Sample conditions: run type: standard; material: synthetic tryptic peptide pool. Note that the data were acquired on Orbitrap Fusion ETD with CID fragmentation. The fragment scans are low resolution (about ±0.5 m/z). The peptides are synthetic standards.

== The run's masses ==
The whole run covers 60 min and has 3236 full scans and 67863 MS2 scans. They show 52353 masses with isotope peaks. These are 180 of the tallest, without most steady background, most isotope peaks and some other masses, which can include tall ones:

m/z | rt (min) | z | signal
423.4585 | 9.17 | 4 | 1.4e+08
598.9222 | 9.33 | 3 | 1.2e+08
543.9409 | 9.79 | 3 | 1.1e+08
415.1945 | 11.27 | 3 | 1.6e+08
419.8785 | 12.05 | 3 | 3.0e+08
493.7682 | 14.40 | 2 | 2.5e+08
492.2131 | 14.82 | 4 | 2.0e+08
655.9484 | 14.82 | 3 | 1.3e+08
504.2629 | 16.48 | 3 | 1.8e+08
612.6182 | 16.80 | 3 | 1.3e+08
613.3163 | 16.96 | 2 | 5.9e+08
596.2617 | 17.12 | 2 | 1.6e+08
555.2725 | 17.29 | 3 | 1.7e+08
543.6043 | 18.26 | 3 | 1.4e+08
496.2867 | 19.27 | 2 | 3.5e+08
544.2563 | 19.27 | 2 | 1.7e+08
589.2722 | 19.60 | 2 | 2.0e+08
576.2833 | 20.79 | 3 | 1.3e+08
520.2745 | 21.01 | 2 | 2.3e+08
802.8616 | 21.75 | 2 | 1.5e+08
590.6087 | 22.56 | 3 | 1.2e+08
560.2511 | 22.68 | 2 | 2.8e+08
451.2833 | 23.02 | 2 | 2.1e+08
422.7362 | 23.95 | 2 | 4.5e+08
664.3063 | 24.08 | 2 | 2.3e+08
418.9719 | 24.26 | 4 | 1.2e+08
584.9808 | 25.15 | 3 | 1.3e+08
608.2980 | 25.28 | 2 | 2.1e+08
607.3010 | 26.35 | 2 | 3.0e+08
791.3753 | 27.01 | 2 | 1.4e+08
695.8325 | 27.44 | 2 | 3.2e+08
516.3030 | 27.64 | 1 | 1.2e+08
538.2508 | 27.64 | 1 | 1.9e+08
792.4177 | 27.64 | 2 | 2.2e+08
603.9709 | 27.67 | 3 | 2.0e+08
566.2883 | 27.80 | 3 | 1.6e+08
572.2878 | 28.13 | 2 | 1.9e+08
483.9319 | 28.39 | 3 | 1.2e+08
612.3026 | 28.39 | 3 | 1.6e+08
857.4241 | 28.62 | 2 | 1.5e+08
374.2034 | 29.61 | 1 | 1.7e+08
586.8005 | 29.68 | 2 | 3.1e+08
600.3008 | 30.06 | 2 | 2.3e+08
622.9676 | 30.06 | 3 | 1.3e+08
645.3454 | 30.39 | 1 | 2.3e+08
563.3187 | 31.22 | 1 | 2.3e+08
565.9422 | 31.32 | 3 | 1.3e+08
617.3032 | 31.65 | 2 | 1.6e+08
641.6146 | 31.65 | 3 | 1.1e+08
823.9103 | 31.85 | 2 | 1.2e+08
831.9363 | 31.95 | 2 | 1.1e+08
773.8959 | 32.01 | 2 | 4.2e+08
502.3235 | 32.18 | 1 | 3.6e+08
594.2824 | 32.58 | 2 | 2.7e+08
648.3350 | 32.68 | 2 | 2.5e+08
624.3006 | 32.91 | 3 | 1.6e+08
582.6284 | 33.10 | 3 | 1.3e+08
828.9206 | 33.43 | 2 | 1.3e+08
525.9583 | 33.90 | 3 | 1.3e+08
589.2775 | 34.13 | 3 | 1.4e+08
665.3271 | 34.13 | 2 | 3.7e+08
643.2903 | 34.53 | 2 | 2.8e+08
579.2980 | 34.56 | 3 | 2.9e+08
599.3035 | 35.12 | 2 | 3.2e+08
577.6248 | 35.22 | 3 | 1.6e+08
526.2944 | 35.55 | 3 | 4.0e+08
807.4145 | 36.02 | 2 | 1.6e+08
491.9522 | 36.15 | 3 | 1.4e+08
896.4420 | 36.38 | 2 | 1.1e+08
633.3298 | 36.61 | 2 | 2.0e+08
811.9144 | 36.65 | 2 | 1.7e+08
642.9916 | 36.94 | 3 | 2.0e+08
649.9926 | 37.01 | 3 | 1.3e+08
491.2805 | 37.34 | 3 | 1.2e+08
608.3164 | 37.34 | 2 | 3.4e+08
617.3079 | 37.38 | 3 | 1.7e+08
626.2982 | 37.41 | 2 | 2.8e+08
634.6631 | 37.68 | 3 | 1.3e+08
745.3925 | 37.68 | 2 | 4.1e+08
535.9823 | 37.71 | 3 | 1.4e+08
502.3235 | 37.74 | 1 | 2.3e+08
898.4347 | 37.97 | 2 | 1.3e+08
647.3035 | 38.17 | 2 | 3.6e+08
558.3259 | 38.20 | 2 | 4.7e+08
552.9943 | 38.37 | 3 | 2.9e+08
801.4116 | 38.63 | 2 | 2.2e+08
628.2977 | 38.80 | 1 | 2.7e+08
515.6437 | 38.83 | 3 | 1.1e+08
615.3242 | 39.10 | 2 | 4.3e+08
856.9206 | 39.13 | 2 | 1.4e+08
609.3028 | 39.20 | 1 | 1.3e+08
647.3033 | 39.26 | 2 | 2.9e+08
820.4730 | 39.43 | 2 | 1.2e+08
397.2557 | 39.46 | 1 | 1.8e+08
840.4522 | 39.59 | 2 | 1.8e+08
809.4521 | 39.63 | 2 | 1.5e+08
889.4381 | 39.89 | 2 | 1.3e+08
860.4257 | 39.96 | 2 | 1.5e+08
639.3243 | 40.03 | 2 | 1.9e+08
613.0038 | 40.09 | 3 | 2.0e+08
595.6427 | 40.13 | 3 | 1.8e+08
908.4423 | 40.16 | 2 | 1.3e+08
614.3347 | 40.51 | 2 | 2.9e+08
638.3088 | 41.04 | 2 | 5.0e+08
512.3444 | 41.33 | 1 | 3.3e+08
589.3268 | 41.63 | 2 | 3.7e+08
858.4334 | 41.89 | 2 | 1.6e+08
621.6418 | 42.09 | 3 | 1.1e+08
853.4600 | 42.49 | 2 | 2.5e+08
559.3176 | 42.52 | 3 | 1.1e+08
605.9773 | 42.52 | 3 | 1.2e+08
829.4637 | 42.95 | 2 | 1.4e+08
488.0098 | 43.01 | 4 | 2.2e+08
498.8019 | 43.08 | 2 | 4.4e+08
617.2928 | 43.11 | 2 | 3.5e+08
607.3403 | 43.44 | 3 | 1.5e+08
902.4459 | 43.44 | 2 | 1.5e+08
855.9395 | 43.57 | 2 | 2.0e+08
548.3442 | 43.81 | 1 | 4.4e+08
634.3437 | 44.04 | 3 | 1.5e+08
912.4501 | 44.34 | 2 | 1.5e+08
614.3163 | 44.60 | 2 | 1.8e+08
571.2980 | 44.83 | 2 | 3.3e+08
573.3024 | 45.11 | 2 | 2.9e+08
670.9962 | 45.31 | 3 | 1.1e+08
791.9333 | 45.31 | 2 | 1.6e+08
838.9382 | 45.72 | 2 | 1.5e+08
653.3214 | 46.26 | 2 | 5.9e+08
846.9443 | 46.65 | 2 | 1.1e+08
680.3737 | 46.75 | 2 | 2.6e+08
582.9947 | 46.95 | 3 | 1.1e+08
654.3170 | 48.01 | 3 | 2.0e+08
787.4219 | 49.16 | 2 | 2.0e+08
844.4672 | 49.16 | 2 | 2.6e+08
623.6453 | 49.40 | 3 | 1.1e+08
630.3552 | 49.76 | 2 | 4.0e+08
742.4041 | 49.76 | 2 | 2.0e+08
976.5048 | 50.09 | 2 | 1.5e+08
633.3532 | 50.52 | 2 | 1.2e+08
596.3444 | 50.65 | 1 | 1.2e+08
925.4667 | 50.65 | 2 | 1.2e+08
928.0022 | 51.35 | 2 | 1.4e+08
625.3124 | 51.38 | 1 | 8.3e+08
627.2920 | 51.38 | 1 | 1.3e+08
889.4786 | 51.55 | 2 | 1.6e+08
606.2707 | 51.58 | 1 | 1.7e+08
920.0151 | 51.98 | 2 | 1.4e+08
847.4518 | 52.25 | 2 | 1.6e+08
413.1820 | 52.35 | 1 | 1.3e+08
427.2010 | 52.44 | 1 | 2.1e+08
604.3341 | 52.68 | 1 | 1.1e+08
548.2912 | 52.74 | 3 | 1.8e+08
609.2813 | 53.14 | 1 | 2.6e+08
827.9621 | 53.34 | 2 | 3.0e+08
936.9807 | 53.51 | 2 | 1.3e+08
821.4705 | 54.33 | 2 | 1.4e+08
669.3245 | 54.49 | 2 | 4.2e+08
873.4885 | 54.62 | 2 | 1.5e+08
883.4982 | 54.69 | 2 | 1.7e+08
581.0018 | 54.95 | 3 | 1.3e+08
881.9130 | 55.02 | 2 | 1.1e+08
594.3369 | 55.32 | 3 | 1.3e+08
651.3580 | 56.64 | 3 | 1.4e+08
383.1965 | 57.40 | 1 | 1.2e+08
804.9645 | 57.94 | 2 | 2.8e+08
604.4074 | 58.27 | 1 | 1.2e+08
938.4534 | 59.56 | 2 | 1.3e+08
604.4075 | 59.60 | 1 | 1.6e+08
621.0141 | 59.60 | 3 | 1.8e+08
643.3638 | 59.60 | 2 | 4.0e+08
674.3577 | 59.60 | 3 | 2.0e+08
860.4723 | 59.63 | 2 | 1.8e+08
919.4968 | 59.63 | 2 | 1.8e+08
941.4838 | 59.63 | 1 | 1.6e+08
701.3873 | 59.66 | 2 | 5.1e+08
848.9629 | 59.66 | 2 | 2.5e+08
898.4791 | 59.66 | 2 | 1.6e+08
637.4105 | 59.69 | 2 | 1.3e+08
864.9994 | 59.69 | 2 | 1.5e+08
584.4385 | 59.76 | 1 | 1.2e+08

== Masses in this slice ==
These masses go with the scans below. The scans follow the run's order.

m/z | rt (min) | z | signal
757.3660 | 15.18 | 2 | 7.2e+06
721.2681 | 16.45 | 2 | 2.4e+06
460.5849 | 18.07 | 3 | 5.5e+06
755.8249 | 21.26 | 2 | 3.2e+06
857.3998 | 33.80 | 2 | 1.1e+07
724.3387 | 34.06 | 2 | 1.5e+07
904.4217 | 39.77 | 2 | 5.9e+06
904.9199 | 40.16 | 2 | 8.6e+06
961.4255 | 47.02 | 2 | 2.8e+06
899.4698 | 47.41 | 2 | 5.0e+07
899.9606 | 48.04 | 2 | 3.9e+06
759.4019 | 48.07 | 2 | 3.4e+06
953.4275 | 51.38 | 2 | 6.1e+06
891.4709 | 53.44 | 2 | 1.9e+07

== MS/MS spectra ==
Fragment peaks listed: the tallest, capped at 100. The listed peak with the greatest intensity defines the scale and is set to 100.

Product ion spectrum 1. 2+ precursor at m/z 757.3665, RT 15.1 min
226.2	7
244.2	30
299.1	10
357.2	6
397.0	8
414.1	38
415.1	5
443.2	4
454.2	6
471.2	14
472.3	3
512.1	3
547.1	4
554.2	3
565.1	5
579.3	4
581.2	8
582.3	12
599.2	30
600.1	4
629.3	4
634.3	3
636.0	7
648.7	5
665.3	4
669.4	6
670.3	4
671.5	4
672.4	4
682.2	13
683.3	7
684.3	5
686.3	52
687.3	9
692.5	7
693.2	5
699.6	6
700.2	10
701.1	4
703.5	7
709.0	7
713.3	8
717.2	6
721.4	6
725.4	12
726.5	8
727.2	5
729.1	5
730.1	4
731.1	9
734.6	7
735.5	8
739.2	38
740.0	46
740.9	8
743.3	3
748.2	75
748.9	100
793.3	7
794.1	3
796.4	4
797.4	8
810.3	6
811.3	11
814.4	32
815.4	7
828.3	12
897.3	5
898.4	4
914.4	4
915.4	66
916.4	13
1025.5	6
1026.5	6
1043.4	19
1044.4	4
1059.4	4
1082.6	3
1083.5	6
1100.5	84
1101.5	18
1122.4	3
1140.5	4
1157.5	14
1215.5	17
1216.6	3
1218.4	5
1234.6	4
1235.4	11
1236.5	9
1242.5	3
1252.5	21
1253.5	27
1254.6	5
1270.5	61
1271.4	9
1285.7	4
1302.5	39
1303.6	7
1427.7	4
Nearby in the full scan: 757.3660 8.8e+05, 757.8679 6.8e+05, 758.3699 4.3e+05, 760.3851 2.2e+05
Sequence: PNSDGQTQSQNLPK
Confidence: 99%
Peak labels:
- 244.2: y2+
- 357.2: y3+
- 686.3: y6+
- 814.4: y7+
- 915.4: y8+
- 1100.5: y10+
- 1215.5: y11+
- 1302.5: y12+
- 299.1: b3+
- 414.1: b4+
- 700.2: b7+
- 828.3: b8+
- 1157.5: b11+
- 1270.5: b12+
- 226.2: y2-H2O+
- 669.4: y6-NH3+
- 796.4: y7-H2O+
- 797.4: y7-NH3+
- 1083.5: y10-NH3+
- 397.0: b4-NH3+
- 581.2: b6-H2O+
- 682.2: b7-H2O+
- 810.3: b8-H2O+
- 811.3: b8-NH3+
- 1140.5: b11-NH3+
- 1252.5: b12-H2O+
- 1253.5: b12-NH3+
- 443.2: a5+
- 1242.5: a12+
- 471.2: y4+ or b5+
- 582.3: y5-NH3+ or b6-NH3+
- 599.2: b6+ or y5+
- 1043.4: y9+ or b10+
- 748.2: prec-H2O++
- 415.1: b4+ iso1
- 687.3: y6+ iso1
- 701.1: b7+ iso1
- 815.4: y7+ iso1
- 916.4: y8+ iso1
- 1101.5: y10+ iso1
- 1216.6: y11+ iso1
- 1254.6: b12-NH3+ iso1
- 1271.4: b12+ iso1
- 1303.6: y12+ iso1

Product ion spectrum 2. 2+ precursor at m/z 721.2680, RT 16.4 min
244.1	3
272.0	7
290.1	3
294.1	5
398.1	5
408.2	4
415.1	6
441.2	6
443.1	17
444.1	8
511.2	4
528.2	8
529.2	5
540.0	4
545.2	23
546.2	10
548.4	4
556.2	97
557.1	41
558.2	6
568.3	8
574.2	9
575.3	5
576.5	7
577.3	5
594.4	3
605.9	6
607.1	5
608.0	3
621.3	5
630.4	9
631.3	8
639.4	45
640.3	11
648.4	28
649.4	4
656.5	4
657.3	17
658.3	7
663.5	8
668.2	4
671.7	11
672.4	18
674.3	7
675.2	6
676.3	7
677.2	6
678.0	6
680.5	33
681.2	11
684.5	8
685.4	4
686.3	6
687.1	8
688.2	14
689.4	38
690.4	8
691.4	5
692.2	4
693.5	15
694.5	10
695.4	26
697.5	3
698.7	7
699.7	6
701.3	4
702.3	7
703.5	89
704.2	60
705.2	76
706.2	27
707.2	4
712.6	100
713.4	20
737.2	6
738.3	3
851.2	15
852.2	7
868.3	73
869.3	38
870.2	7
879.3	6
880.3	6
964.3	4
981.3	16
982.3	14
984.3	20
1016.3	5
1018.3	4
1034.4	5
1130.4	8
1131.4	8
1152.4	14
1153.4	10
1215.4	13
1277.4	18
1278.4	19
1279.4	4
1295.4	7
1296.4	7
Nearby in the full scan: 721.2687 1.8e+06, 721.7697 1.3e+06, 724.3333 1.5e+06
Sequence: EC(+57.02)GNLYC(+57.02)HNM(+15.99)Q
Confidence: 99%
Peak labels:
- 294.1: y2+
- 408.2: y3+
- 545.2: y4+
- 705.2: y5+
- 868.3: y6+
- 981.3: y7+
- 1152.4: y9+
- 290.1: b2+
- 574.2: b5+
- 737.2: b6+
- 1034.4: b8+
- 528.2: y4-NH3+
- 688.2: y5-NH3+
- 851.2: y6-NH3+
- 964.3: y7-NH3+
- 272.0: b2-H2O+
- 443.1: b4-H2O+
- 556.2: b5-H2O+
- 879.3: b7-H2O+
- 1016.3: b8-H2O+
- 1130.4: b9-H2O+
- 1277.4: b10-H2O+
- 1278.4: b10-NH3+
- 712.6: prec-H2O++
- 546.2: y4+ iso1
- 557.1: b5-H2O+ iso1
- 706.2: y5+ iso1
- 738.3: b6+ iso1
- 852.2: y6-NH3+ iso1
- 869.3: y6+ iso1
- 1153.4: y9+ iso1
- 1279.4: b10-NH3+ iso1

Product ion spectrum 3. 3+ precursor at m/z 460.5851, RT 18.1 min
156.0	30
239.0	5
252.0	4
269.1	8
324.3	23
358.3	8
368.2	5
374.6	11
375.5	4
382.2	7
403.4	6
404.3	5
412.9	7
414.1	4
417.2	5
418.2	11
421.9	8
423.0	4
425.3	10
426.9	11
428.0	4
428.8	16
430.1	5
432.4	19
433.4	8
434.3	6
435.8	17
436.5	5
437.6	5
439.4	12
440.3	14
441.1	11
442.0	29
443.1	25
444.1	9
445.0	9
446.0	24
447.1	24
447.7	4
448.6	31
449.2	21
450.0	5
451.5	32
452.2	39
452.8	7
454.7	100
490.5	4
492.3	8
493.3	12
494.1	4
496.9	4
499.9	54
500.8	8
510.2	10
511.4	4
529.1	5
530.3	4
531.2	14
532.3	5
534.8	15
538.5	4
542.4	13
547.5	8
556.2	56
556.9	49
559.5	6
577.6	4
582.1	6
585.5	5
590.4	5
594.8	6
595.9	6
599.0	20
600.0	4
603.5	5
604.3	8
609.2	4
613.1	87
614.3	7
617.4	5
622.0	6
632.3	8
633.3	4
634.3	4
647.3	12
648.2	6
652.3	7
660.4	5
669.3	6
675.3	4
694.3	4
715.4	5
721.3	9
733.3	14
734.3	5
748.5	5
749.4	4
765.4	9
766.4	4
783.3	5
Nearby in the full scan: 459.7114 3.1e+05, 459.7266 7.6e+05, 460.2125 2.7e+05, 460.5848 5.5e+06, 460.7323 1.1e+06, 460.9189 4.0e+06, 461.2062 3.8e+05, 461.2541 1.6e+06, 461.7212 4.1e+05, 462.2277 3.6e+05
Sequence: RSSSLTTHQIIH
Confidence: 99%
Peak labels:
- 156.0: y1+
- 269.1: y2+
- 382.2: y3+
- 510.2: y4+
- 647.3: y5+
- 324.3: y5++
- 748.5: y6+
- 374.6: y6++
- 425.3: y7++
- 418.2: b4+
- 531.2: b5+
- 632.3: b6+
- 733.3: b7+
- 435.8: b8++
- 499.9: b9++
- 556.2: b10++
- 613.1: b11++
- 492.3: y4-H2O+
- 493.3: y4-NH3+
- 426.9: b8-H2O++
- 454.7: prec-H2O+++
- 494.1: y4-NH3+ iso1
- 511.4: y4+ iso1
- 532.3: b5+ iso1
- 648.2: y5+ iso1
- 734.3: b7+ iso1

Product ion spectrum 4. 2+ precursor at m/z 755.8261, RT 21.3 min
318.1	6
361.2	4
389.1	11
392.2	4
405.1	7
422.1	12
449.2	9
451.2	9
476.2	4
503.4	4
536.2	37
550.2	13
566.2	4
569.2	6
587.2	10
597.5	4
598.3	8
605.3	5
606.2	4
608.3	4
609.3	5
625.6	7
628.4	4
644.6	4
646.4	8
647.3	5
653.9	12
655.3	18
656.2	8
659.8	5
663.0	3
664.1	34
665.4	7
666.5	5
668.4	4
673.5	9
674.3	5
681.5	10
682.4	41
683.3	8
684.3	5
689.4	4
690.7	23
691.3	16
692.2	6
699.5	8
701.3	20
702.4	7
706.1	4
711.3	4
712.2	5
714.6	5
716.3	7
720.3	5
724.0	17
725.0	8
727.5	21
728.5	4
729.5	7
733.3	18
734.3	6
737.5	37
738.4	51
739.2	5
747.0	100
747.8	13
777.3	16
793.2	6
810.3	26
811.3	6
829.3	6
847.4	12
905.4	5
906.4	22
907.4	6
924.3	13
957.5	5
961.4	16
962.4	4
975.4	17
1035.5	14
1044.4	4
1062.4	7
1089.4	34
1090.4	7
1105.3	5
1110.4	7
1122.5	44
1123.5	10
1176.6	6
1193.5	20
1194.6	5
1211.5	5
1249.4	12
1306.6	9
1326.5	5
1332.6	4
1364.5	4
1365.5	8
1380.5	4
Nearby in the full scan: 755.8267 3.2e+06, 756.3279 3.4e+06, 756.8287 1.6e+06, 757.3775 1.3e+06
Sequence: AIDTGENPYKC(+57.02)NE
Confidence: 99%
Peak labels:
- 422.1: y3+
- 550.2: y4+
- 810.3: y6+
- 924.3: y7+
- 1110.4: y9+
- 1211.5: y10+
- 1326.5: y11+
- 664.1: y11++
- 720.3: y12++
- 587.2: b6+
- 701.3: b7+
- 961.4: b9+
- 1089.4: b10+
- 1249.4: b11+
- 682.4: b12++
- 405.1: y3-NH3+
- 906.4: y7-H2O+
- 1035.5: y8-H2O+
- 1193.5: y10-H2O+
- 569.2: b6-H2O+
- 747.0: prec-H2O++
- 702.4: b7+ iso1
- 811.3: y6+ iso1
- 962.4: b9+ iso1
- 1090.4: b10+ iso1
- 1194.6: y10-H2O+ iso1

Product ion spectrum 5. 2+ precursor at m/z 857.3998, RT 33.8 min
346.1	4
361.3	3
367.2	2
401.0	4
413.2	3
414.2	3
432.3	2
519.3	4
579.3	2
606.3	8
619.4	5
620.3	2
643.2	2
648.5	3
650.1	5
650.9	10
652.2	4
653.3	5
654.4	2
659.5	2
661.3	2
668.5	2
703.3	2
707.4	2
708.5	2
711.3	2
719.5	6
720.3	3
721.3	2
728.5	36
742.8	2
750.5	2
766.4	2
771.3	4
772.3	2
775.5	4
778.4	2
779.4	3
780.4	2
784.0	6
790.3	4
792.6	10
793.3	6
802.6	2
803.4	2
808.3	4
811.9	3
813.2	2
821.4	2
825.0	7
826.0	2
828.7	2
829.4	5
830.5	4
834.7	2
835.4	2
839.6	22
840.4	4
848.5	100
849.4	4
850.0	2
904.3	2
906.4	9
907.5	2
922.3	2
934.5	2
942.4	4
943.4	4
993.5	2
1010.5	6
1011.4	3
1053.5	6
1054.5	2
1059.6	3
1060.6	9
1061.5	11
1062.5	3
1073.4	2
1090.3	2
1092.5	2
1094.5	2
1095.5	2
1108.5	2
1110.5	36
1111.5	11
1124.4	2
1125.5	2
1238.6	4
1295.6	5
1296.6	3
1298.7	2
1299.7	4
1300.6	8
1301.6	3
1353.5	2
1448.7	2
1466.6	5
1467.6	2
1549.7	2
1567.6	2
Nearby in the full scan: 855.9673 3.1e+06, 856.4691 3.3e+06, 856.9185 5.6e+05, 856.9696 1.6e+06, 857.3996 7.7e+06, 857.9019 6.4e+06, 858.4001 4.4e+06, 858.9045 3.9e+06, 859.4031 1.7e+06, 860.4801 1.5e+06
Sequence: EEC(+57.02)GKGFNWSSALTK
Confidence: 99%
Peak labels:
- 361.3: y3+
- 432.3: y4+
- 519.3: y5+
- 606.3: y6+
- 906.4: y8+
- 1053.5: y9+
- 1110.5: y10+
- 1238.6: y11+
- 1295.6: y12+
- 728.5: y13++
- 808.3: b7+
- 922.3: b8+
- 1108.5: b9+
- 1353.5: b12+
- 1466.6: b13+
- 643.2: b6-H2O+
- 790.3: b7-H2O+
- 904.3: b8-H2O+
- 792.6: y14++ or y7+
- 848.5: prec-H2O++
- 907.5: y8+ iso1
- 1054.5: y9+ iso1
- 1111.5: y10+ iso1
- 1296.6: y12+ iso1
- 1467.6: b13+ iso1

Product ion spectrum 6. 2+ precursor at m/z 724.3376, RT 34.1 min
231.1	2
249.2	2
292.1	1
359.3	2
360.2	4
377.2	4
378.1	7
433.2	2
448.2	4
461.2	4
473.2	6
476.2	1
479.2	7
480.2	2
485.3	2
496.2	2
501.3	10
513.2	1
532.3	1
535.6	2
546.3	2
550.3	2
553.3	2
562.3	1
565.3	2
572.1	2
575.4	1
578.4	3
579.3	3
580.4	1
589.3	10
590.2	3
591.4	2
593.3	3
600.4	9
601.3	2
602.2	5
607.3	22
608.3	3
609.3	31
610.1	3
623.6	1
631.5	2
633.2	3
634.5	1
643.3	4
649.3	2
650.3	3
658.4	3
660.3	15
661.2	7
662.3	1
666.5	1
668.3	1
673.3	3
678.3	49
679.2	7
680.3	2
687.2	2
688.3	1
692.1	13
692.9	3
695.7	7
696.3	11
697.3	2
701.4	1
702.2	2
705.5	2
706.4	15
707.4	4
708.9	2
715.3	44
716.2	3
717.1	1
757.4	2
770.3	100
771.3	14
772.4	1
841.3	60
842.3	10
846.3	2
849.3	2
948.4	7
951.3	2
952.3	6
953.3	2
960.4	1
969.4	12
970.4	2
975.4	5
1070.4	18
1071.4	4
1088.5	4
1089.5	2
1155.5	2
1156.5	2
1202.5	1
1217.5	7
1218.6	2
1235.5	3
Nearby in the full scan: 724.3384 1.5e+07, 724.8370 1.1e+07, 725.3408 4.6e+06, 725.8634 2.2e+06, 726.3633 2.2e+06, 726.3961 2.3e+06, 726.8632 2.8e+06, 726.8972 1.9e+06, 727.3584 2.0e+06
Sequence: MVFTQAPAEIM(+15.99)GH
Confidence: 99%
Peak labels:
- 473.2: y4+
- 602.2: y5+
- 673.3: y6+
- 770.3: y7+
- 841.3: y8+
- 969.4: y9+
- 1070.4: y10+
- 609.3: y11++
- 231.1: b2+
- 378.1: b3+
- 479.2: b4+
- 607.3: b5+
- 678.3: b6+
- 846.3: b8+
- 975.4: b9+
- 1088.5: b10+
- 1235.5: b11+
- 952.3: y9-NH3+
- 600.4: y11-H2O++
- 461.2: b4-H2O+
- 589.3: b5-H2O+
- 660.3: b6-H2O+
- 715.3: prec-H2O++
- 480.2: b4+ iso1
- 608.3: b5+ iso1
- 679.2: b6+ iso1
- 771.3: y7+ iso1
- 842.3: y8+ iso1
- 953.3: y9-NH3+ iso1
- 970.4: y9+ iso1
- 1089.5: b10+ iso1

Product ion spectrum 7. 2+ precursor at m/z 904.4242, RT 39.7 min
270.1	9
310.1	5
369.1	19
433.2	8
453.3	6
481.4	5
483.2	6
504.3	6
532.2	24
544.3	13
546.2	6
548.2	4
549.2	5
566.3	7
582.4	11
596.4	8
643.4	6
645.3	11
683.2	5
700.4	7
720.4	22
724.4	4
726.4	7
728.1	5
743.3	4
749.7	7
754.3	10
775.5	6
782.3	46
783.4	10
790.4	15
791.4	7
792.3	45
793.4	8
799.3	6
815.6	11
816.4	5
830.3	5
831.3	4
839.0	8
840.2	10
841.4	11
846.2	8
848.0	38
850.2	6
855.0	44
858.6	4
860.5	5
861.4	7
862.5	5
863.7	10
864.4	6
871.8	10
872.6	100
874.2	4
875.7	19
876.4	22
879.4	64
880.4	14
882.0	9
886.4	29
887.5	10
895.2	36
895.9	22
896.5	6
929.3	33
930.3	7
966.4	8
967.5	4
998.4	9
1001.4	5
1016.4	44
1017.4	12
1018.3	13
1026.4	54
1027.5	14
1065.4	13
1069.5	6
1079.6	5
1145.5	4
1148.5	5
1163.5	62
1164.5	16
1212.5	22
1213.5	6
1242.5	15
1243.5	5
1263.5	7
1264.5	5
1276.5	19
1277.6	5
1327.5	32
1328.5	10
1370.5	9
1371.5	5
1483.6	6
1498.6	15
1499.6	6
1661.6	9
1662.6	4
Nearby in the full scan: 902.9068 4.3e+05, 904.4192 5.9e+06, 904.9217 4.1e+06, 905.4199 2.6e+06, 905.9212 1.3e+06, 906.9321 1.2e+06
Sequence: LPNGVDFC(+57.02)DM(+15.99)VGNVVR
Confidence: 99%
Peak labels:
- 544.3: y5+
- 643.4: y6+
- 790.4: y7+
- 1065.4: y9+
- 1212.5: y10+
- 1327.5: y11+
- 1483.6: y13+
- 848.0: y15++
- 481.4: b5+
- 596.4: b6+
- 743.3: b7+
- 1018.3: b9+
- 726.4: b7-NH3+
- 886.4: b8-NH3+
- 1001.4: b9-NH3+
- 1148.5: b10-NH3+
- 895.2: prec-H2O++
- 791.4: y7+ iso1
- 887.5: b8-NH3+ iso1
- 1213.5: y10+ iso1
- 1328.5: y11+ iso1

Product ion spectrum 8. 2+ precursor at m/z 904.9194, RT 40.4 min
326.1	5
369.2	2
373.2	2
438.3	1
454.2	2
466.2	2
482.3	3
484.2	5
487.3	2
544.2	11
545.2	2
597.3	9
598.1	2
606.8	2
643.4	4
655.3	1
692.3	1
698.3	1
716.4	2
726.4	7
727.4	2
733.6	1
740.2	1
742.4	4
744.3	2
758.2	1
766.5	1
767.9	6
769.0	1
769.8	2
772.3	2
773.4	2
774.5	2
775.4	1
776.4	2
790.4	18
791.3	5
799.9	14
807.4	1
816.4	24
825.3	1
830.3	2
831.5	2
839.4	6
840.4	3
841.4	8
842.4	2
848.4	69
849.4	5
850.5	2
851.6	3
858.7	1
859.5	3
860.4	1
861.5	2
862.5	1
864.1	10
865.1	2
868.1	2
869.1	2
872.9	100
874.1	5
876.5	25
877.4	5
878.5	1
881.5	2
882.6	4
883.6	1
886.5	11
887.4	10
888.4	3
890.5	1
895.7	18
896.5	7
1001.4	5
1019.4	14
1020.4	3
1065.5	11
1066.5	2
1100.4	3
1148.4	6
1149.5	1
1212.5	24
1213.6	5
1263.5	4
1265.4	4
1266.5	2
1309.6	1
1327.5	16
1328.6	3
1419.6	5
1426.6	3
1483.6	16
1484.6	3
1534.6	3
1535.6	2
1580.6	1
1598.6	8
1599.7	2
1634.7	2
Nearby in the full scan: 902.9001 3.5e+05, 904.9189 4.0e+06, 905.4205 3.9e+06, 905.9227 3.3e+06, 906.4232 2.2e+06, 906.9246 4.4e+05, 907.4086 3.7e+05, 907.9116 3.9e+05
Against scan 7, the neutral mass is about 0.99 Da heavier. Recurring here: scan 7's y5+, y6+, y7+, y9+, y10+, y11+, y13+ and y15++.
Sequence: LPN(+0.98)GVDFC(+57.02)DM(+15.99)VGNVVR
Confidence: 99%
Peak labels:
- 544.2: y5+
- 643.4: y6+
- 790.4: y7+
- 1065.5: y9+
- 1212.5: y10+
- 1327.5: y11+
- 1426.6: y12+
- 1483.6: y13+
- 742.4: y13++
- 1598.6: y14+
- 799.9: y14++
- 848.4: y15++
- 326.1: b3+
- 482.3: b5+
- 597.3: b6+
- 744.3: b7+
- 1019.4: b9+
- 1265.4: b11+
- 773.4: y7-NH3+
- 726.4: b7-H2O+
- 1001.4: b9-H2O+
- 1148.4: b10-H2O+
- 1419.6: b13-NH3+
- 454.2: a5+
- 895.7: prec-H2O++
- 545.2: y5+ iso1
- 598.1: b6+ iso1
- 791.3: y7+ iso1
- 1020.4: b9+ iso1
- 1066.5: y9+ iso1
- 1213.6: y10+ iso1
- 1266.5: b11+ iso1
- 1328.6: y11+ iso1
- 1484.6: y13+ iso1
- 1599.7: y14+ iso1

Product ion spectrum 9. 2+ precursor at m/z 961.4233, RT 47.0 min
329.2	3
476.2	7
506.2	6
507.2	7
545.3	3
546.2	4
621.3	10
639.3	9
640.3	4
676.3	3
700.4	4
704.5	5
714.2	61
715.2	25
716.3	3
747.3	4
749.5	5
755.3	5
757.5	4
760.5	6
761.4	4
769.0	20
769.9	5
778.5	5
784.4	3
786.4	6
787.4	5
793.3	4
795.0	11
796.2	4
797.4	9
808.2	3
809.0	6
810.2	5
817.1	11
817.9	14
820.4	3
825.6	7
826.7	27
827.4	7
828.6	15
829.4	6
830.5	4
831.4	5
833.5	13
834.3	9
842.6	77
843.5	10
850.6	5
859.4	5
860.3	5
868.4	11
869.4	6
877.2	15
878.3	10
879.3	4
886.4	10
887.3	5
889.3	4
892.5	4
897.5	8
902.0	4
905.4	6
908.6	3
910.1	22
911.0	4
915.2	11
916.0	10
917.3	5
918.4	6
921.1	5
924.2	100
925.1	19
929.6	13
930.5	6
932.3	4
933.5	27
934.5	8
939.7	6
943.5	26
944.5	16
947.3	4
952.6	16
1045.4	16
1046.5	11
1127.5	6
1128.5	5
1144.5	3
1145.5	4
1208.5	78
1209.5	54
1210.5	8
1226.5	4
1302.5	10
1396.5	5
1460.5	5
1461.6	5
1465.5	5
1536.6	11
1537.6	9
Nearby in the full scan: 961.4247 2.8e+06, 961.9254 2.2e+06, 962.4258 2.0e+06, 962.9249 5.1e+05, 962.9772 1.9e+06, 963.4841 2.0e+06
Sequence: WFQSM(+15.99)VHIYPC(+57.02)AFYG
Confidence: 99%
Peak labels:
- 714.2: y6+
- 877.2: y7+
- 1127.5: y9+
- 1226.5: y10+
- 1460.5: y12+
- 795.0: y13++
- 868.4: y14++
- 932.3: b7+
- 1045.4: b8+
- 1208.5: b9+
- 1465.5: b11+
- 1536.6: b12+
- 769.0: b12++
- 842.6: b13++
- 924.2: b14++
- 952.6: prec-H2O++
- 715.2: y6+ iso1
- 878.3: y7+ iso1
- 1046.5: b8+ iso1
- 1128.5: y9+ iso1
- 1209.5: b9+ iso1
- 1461.6: y12+ iso1
- 1537.6: b12+ iso1

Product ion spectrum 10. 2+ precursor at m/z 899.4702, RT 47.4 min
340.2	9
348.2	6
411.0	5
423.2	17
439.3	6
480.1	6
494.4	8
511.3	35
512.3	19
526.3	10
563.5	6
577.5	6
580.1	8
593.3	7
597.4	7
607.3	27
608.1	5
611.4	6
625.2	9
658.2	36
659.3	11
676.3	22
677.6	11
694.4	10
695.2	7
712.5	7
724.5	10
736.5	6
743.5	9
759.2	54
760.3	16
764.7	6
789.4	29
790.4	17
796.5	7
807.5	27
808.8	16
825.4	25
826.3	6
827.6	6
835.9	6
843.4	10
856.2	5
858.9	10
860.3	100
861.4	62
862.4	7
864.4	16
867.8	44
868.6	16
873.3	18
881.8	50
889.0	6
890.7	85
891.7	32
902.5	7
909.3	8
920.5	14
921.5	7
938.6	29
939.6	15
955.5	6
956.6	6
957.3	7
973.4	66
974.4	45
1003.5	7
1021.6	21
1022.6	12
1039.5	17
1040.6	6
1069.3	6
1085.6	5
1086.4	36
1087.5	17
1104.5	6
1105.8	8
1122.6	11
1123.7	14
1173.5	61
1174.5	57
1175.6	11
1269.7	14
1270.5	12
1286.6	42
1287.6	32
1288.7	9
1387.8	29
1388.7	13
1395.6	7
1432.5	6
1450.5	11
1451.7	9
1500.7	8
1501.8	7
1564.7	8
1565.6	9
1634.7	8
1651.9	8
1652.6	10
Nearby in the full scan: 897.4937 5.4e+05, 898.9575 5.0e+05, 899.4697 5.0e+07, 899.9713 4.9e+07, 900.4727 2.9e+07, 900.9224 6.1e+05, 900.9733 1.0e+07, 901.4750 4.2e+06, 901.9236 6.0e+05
Sequence: APELTLSLLTTM(+15.99)YNSK
Confidence: 99%
Peak labels:
- 348.2: y3+
- 511.3: y4+
- 658.2: y5+
- 759.2: y6+
- 860.3: y7+
- 973.4: y8+
- 1086.4: y9+
- 1173.5: y10+
- 1286.6: y11+
- 1387.8: y12+
- 1500.7: y13+
- 864.4: y15++
- 411.0: b4+
- 512.3: b5+
- 625.2: b6+
- 825.4: b8+
- 938.6: b9+
- 1039.5: b10+
- 1564.7: b14+
- 1651.9: b15+
- 843.4: y7-NH3+
- 955.5: y8-H2O+
- 607.3: b6-H2O+
- 807.5: b8-H2O+
- 920.5: b9-H2O+
- 1021.6: b10-H2O+
- 1122.6: b11-H2O+
- 1269.7: b12-H2O+
- 1634.7: b15-NH3+
- 597.4: a6+
- 694.4: b7-H2O+ or y12++
- 890.7: prec-H2O++
- 608.1: b6-H2O+ iso1
- 659.3: y5+ iso1
- 760.3: y6+ iso1
- 826.3: b8+ iso1
- 861.4: y7+ iso1
- 921.5: b9-H2O+ iso1
- 939.6: b9+ iso1
- 974.4: y8+ iso1
- 1022.6: b10-H2O+ iso1
- 1040.6: b10+ iso1
- 1087.5: y9+ iso1
- 1174.5: y10+ iso1
- 1270.5: b12-H2O+ iso1
- 1388.7: y12+ iso1
- 1501.8: y13+ iso1
- 1565.6: b14+ iso1

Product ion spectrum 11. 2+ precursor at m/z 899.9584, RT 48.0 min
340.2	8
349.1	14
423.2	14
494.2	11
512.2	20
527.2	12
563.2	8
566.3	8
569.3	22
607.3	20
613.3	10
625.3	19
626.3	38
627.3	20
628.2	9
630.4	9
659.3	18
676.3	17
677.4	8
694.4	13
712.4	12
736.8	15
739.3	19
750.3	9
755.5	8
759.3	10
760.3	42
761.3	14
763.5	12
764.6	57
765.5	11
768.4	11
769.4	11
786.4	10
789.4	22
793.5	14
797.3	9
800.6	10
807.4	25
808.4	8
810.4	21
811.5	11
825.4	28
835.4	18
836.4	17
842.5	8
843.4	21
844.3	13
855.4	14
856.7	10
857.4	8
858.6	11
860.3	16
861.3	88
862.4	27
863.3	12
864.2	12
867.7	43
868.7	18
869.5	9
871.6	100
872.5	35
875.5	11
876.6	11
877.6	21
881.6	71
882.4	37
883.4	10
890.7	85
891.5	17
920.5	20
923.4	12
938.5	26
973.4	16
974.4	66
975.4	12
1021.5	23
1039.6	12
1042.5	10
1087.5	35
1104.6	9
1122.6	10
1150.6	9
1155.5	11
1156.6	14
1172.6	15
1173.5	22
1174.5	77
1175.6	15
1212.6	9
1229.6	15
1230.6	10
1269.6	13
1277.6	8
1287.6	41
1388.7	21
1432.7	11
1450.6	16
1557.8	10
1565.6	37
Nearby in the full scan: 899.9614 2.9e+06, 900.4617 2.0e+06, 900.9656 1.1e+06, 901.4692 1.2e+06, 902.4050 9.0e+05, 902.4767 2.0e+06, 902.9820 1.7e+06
Against scan 10, this peptide measures about 0.98 Da heavier. The peaks in common include that scan's b6+, b8+, b9+ and b10+.
Sequence: APELTLSLLTTM(+15.99)YN(+0.98)SK
Confidence: 98%
Peak labels:
- 349.1: y3+
- 659.3: y5+
- 760.3: y6+
- 861.3: y7+
- 974.4: y8+
- 1087.5: y9+
- 1174.5: y10+
- 1287.6: y11+
- 1388.7: y12+
- 625.3: b6+
- 712.4: b7+
- 825.4: b8+
- 938.5: b9+
- 1039.6: b10+
- 1450.6: b13+
- 1565.6: b14+
- 607.3: b6-H2O+
- 694.4: b7-H2O+
- 807.4: b8-H2O+
- 920.5: b9-H2O+
- 1021.5: b10-H2O+
- 1122.6: b11-H2O+
- 1269.6: b12-H2O+
- 1432.7: b13-H2O+
- 494.2: b5-H2O+ or y4-H2O+
- 512.2: y4+ or b5+
- 890.7: prec-H2O++
- 761.3: y6+ iso1
- 808.4: b8-H2O+ iso1
- 862.4: y7+ iso1
- 975.4: y8+ iso1
- 1175.6: y10+ iso1

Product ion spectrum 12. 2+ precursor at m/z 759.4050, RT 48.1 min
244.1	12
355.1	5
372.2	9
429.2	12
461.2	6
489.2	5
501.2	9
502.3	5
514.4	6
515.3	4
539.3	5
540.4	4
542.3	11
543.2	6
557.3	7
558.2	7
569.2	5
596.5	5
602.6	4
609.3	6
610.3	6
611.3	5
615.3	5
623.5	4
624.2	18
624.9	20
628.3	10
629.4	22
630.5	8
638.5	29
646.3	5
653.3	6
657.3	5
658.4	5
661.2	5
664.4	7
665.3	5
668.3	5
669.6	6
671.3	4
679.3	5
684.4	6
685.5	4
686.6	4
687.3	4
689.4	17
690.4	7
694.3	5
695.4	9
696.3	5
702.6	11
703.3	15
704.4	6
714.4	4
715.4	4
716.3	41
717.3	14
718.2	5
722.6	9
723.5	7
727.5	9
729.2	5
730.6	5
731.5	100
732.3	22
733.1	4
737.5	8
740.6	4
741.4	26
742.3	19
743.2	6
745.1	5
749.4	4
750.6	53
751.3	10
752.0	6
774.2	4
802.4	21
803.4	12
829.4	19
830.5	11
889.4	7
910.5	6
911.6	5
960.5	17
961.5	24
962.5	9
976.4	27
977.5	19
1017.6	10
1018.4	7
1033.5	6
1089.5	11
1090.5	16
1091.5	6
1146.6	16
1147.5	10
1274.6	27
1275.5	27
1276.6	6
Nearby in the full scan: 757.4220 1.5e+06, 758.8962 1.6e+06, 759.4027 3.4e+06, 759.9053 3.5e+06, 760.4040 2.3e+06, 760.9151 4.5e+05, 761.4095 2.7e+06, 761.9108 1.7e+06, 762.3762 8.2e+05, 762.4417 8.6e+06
Sequence: LEWLFISQEQPK
Confidence: 99%
Peak labels:
- 244.1: y2+
- 372.2: y3+
- 501.2: y4+
- 716.3: y6+
- 829.4: y7+
- 976.4: y8+
- 1089.5: y9+
- 638.5: y10++
- 703.3: y11++
- 429.2: b3+
- 542.3: b4+
- 689.4: b5+
- 802.4: b6+
- 889.4: b7+
- 1017.6: b8+
- 1146.6: b9+
- 1274.6: b10+
- 355.1: y3-NH3+
- 671.3: b5-H2O+
- 661.2: a5+
- 629.4: y5+ or y10-H2O++
- 750.6: prec-H2O++
- 690.4: b5+ iso1
- 717.3: y6+ iso1
- 803.4: b6+ iso1
- 830.5: y7+ iso1
- 977.5: y8+ iso1
- 1018.4: b8+ iso1
- 1147.5: b9+ iso1

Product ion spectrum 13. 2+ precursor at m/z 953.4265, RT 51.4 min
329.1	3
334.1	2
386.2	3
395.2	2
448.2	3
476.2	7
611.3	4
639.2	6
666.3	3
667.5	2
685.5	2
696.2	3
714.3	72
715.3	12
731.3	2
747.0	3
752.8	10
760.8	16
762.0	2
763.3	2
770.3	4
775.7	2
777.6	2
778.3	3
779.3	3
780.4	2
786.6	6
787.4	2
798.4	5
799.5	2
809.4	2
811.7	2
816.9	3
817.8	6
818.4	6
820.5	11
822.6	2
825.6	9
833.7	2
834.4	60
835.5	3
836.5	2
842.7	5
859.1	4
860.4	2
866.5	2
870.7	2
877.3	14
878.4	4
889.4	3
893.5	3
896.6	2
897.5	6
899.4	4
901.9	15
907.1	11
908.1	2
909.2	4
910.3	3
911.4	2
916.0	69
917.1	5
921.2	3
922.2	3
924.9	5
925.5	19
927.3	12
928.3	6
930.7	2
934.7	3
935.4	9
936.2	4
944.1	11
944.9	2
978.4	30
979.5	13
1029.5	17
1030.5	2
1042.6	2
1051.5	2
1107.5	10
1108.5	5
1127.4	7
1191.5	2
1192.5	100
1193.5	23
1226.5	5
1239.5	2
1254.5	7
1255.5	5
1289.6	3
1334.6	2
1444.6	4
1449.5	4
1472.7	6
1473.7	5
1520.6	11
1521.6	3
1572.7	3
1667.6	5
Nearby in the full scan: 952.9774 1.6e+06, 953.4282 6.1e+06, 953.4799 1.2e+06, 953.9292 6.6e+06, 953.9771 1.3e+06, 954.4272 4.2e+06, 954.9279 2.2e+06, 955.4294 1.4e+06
Relative to scan 9, the neutral mass is about 15.99 Da lighter. Recurring here: scan 9's y6+, y7+, y9+ and y10+. Moved by the same mass, divided by the ion's charge: that scan's b8+ to 1029.5, b9+ to 1192.5, b11+ to 1449.5, b12+ to 1520.6, b12++ to 760.8.
Sequence: WFQSMVHIYPC(+57.02)AFYG
Confidence: 99%
Peak labels:
- 386.2: y3+
- 714.3: y6+
- 877.3: y7+
- 1127.4: y9+
- 1226.5: y10+
- 1444.6: y12+
- 1572.7: y13+
- 334.1: b2+
- 779.3: b6+
- 1029.5: b8+
- 1192.5: b9+
- 1289.6: b10+
- 1449.5: b11+
- 1520.6: b12+
- 760.8: b12++
- 1667.6: b13+
- 834.4: b13++
- 916.0: b14++
- 696.2: y6-H2O+
- 899.4: b7-NH3+
- 944.1: prec-H2O++
- 715.3: y6+ iso1
- 878.4: y7+ iso1
- 1030.5: b8+ iso1
- 1193.5: b9+ iso1
- 1521.6: b12+ iso1

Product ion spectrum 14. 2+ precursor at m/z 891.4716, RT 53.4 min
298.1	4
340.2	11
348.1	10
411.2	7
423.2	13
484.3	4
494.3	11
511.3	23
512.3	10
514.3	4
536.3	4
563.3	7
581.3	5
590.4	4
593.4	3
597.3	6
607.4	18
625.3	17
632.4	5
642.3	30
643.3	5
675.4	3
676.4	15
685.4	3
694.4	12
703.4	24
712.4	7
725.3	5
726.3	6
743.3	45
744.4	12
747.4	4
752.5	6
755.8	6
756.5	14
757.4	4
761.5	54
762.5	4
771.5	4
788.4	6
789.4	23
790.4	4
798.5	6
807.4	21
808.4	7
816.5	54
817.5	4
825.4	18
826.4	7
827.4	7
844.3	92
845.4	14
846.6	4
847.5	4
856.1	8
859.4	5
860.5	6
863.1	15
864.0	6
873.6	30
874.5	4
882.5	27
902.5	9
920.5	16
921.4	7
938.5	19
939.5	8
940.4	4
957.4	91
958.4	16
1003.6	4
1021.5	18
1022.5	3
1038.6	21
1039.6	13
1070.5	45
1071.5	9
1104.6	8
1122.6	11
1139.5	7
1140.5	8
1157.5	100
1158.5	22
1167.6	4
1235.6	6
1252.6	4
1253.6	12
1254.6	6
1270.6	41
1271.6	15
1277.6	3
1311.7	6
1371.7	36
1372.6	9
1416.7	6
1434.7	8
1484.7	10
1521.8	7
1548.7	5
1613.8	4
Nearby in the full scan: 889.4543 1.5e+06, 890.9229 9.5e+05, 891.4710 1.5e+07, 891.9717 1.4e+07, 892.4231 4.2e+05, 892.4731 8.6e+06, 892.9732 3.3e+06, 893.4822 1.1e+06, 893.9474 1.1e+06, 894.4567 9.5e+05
Relative to scan 10, this peptide measures about 16.00 Da lighter. Shared peaks include scan 10's b4+, b5+, b6+, b8+, b9+, y3+ and y4+. Moved by the same mass: scan 10's b14+ to 1548.7, y5+ to 642.3, y6+ to 743.3, y7+ to 844.3, y8+ to 957.4.
Sequence: APELTLSLLTTMYNSK
Confidence: 99%
Peak labels:
- 348.1: y3+
- 511.3: y4+
- 642.3: y5+
- 743.3: y6+
- 844.3: y7+
- 957.4: y8+
- 1070.5: y9+
- 1157.5: y10+
- 1270.6: y11+
- 1371.7: y12+
- 1484.7: y13+
- 1613.8: y14+
- 856.1: y15++
- 298.1: b3+
- 411.2: b4+
- 512.3: b5+
- 625.3: b6+
- 712.4: b7+
- 825.4: b8+
- 938.5: b9+
- 1434.7: b13+
- 1548.7: b14+
- 725.3: y6-H2O+
- 726.3: y6-NH3+
- 1139.5: y10-H2O+
- 1252.6: y11-H2O+
- 494.3: b5-H2O+
- 607.4: b6-H2O+
- 694.4: b7-H2O+
- 920.5: b9-H2O+
- 1021.5: b10-H2O+
- 1122.6: b11-H2O+
- 1416.7: b13-H2O+
- 484.3: a5+
- 597.3: a6+
- 807.4: b8-H2O+ or y14++
- 1253.6: b12-H2O+ or y11-NH3+
- 882.5: prec-H2O++
- 643.3: y5+ iso1
- 744.4: y6+ iso1
- 845.4: y7+ iso1
- 921.4: b9-H2O+ iso1
- 958.4: y8+ iso1
- 1022.5: b10-H2O+ iso1
- 1071.5: y9+ iso1
- 1158.5: y10+ iso1
- 1372.6: y12+ iso1

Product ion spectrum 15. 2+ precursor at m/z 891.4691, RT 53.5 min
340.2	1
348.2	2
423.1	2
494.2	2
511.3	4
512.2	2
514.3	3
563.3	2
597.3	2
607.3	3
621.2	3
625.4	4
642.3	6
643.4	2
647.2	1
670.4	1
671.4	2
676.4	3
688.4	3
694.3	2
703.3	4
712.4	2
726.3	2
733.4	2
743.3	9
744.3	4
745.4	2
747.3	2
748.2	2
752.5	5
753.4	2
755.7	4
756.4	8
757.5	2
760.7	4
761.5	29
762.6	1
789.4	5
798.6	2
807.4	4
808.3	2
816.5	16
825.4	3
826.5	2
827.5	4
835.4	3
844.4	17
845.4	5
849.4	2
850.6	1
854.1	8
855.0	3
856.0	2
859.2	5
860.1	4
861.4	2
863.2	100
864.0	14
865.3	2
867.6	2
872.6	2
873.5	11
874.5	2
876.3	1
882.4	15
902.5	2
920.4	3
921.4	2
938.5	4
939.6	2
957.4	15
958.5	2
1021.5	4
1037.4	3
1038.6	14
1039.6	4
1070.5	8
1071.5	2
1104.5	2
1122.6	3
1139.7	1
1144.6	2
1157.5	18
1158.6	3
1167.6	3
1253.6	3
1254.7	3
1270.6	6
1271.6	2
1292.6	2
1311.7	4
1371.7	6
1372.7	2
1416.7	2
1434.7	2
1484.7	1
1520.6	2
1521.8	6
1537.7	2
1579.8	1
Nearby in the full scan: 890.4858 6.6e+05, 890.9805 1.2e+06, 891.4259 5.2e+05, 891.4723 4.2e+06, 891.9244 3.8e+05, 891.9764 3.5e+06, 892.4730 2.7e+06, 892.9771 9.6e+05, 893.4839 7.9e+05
The same precursor as scan 14 and at about the same time. The peaks in common include that scan's y5+, y6+, y7+, y8+, y9+, y10+, y11+ and y12+.
Sequence: APELTLSLLTTMYNSK
Confidence: 99%
Peak labels:
- 348.2: y3+
- 511.3: y4+
- 642.3: y5+
- 743.3: y6+
- 844.4: y7+
- 957.4: y8+
- 1070.5: y9+
- 1157.5: y10+
- 1270.6: y11+
- 1371.7: y12+
- 625.4: b6+
- 712.4: b7+
- 825.4: b8+
- 938.5: b9+
- 1039.6: b10+
- 726.3: y6-NH3+
- 607.3: b6-H2O+
- 694.3: b7-H2O+
- 920.4: b9-H2O+
- 1021.5: b10-H2O+
- 1122.6: b11-H2O+
- 882.4: prec-H2O++
- 643.4: y5+ iso1
- 744.3: y6+ iso1
- 826.5: b8+ iso1
- 845.4: y7+ iso1
- 921.4: b9-H2O+ iso1
- 939.6: b9+ iso1
- 958.5: y8+ iso1
- 1071.5: y9+ iso1
- 1158.6: y10+ iso1
- 1372.7: y12+ iso1

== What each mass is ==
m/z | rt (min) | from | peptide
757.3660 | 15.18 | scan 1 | PNSDGQTQSQNLPK
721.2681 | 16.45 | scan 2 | EC(+57.02)GNLYC(+57.02)HNM(+15.99)Q
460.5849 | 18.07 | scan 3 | RSSSLTTHQIIH
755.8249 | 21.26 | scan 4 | AIDTGENPYKC(+57.02)NE
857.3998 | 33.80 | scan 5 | EEC(+57.02)GKGFNWSSALTK
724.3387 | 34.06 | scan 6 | MVFTQAPAEIM(+15.99)GH
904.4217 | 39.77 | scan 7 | LPNGVDFC(+57.02)DM(+15.99)VGNVVR
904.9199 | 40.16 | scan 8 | LPN(+0.98)GVDFC(+57.02)DM(+15.99)VGNVVR
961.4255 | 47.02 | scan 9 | WFQSM(+15.99)VHIYPC(+57.02)AFYG
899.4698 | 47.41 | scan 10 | APELTLSLLTTM(+15.99)YNSK
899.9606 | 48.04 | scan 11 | APELTLSLLTTM(+15.99)YN(+0.98)SK
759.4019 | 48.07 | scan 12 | LEWLFISQEQPK
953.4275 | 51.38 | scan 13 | WFQSMVHIYPC(+57.02)AFYG
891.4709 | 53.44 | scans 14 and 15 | APELTLSLLTTMYNSK